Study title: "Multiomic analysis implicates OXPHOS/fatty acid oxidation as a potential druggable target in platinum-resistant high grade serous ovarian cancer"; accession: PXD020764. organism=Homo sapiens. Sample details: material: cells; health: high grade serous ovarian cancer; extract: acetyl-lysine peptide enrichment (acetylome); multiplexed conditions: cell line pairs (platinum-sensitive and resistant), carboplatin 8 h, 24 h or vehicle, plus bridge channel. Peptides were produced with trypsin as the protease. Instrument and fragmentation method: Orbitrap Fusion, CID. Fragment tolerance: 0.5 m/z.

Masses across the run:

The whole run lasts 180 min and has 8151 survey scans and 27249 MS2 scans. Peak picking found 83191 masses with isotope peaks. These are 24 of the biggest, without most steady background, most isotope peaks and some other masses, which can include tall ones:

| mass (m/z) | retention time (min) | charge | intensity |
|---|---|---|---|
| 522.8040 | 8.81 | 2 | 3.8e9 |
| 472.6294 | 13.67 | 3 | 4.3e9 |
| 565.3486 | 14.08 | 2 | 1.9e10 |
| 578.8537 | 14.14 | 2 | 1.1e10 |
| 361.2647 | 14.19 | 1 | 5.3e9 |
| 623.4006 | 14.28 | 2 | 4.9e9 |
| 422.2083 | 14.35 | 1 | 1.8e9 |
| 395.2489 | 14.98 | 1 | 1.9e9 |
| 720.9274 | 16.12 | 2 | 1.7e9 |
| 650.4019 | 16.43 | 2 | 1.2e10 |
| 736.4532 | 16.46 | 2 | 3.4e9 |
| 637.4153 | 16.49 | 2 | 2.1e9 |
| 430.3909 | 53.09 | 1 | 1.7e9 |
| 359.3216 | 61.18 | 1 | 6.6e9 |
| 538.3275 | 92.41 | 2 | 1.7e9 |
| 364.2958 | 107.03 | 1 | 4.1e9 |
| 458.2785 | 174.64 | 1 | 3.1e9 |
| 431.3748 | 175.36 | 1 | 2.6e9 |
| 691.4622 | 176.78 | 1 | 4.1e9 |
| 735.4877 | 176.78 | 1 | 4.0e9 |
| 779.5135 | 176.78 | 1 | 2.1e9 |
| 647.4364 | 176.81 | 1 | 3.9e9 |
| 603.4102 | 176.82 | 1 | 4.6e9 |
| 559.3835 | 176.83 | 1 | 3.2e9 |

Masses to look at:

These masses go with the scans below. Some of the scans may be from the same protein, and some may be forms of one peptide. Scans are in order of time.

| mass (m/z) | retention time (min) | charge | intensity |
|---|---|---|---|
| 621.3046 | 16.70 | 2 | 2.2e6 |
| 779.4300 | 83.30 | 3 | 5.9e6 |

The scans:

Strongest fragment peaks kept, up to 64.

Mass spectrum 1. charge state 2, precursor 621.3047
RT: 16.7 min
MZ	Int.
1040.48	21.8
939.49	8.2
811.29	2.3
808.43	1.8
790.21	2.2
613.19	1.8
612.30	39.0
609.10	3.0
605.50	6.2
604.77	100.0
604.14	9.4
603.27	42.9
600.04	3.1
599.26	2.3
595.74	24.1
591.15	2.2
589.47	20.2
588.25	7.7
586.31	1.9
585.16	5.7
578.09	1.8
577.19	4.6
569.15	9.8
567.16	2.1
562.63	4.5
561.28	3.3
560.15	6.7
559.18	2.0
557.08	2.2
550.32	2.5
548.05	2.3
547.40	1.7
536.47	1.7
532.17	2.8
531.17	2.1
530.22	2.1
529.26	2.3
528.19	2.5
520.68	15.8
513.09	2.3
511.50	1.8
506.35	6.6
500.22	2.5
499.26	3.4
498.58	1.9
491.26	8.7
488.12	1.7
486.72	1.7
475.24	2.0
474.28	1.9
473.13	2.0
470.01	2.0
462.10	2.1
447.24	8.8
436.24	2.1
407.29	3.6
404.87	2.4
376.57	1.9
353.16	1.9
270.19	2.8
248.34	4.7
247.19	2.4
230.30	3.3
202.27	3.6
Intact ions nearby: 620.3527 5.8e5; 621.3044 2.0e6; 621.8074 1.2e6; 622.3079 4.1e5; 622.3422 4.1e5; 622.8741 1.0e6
Peptide call: unidentified

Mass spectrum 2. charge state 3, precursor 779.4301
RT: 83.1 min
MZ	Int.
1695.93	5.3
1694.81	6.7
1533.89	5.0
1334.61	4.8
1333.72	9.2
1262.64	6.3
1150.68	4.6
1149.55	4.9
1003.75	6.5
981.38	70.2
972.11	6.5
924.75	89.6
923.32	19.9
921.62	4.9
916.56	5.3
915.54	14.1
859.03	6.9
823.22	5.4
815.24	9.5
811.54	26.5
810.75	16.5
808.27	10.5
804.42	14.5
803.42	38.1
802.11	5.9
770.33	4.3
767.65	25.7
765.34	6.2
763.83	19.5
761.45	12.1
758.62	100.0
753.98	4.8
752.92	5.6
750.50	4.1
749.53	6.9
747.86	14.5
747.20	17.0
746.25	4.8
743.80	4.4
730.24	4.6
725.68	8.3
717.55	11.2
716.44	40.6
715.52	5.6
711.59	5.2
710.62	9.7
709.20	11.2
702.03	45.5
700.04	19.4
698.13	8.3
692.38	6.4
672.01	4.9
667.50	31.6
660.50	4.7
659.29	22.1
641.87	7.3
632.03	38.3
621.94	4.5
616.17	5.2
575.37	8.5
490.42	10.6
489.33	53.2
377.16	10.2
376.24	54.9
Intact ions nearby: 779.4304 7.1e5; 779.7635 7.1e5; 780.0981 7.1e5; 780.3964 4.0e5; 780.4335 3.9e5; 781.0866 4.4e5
Peptide call: (+229.16)-SYEAQDPEIASLSGK(+42.01)LK(+229.16) (firm, 99%)
Fragment matches:
ion	m/z
y1	376.24
y1 13C	377.16
y2	489.33
y2 13C	490.42
b8(2+)	575.37
b9(2+)	632.03
y10(2+) or y3	659.29
b10(2+)	667.50
b11-H2O(2+)	702.03
b11(2+)	710.62
y4	716.44
y4 13C	717.55
b12-H2O(2+)	758.62
y12(2+)	765.34
b12(2+)	767.65
y5	803.42
y5 13C	804.42
b5	808.27
b13(2+)	810.75
b15-H2O(2+)	915.54
b6	923.32
b15(2+)	924.75
b16-H2O(2+)	972.11
b16(2+)	981.38
b8	1149.55
b9	1262.64
b10	1333.72
b10 13C	1334.61

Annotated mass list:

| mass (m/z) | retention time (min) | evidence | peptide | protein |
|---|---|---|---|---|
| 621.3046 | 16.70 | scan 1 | unlabelled | - |
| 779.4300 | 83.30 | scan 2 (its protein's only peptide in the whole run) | (+229.16)-SYEAQDPEIASLSGK(+42.01)LK(+229.16) | C12orf57 (rests on one peptide) |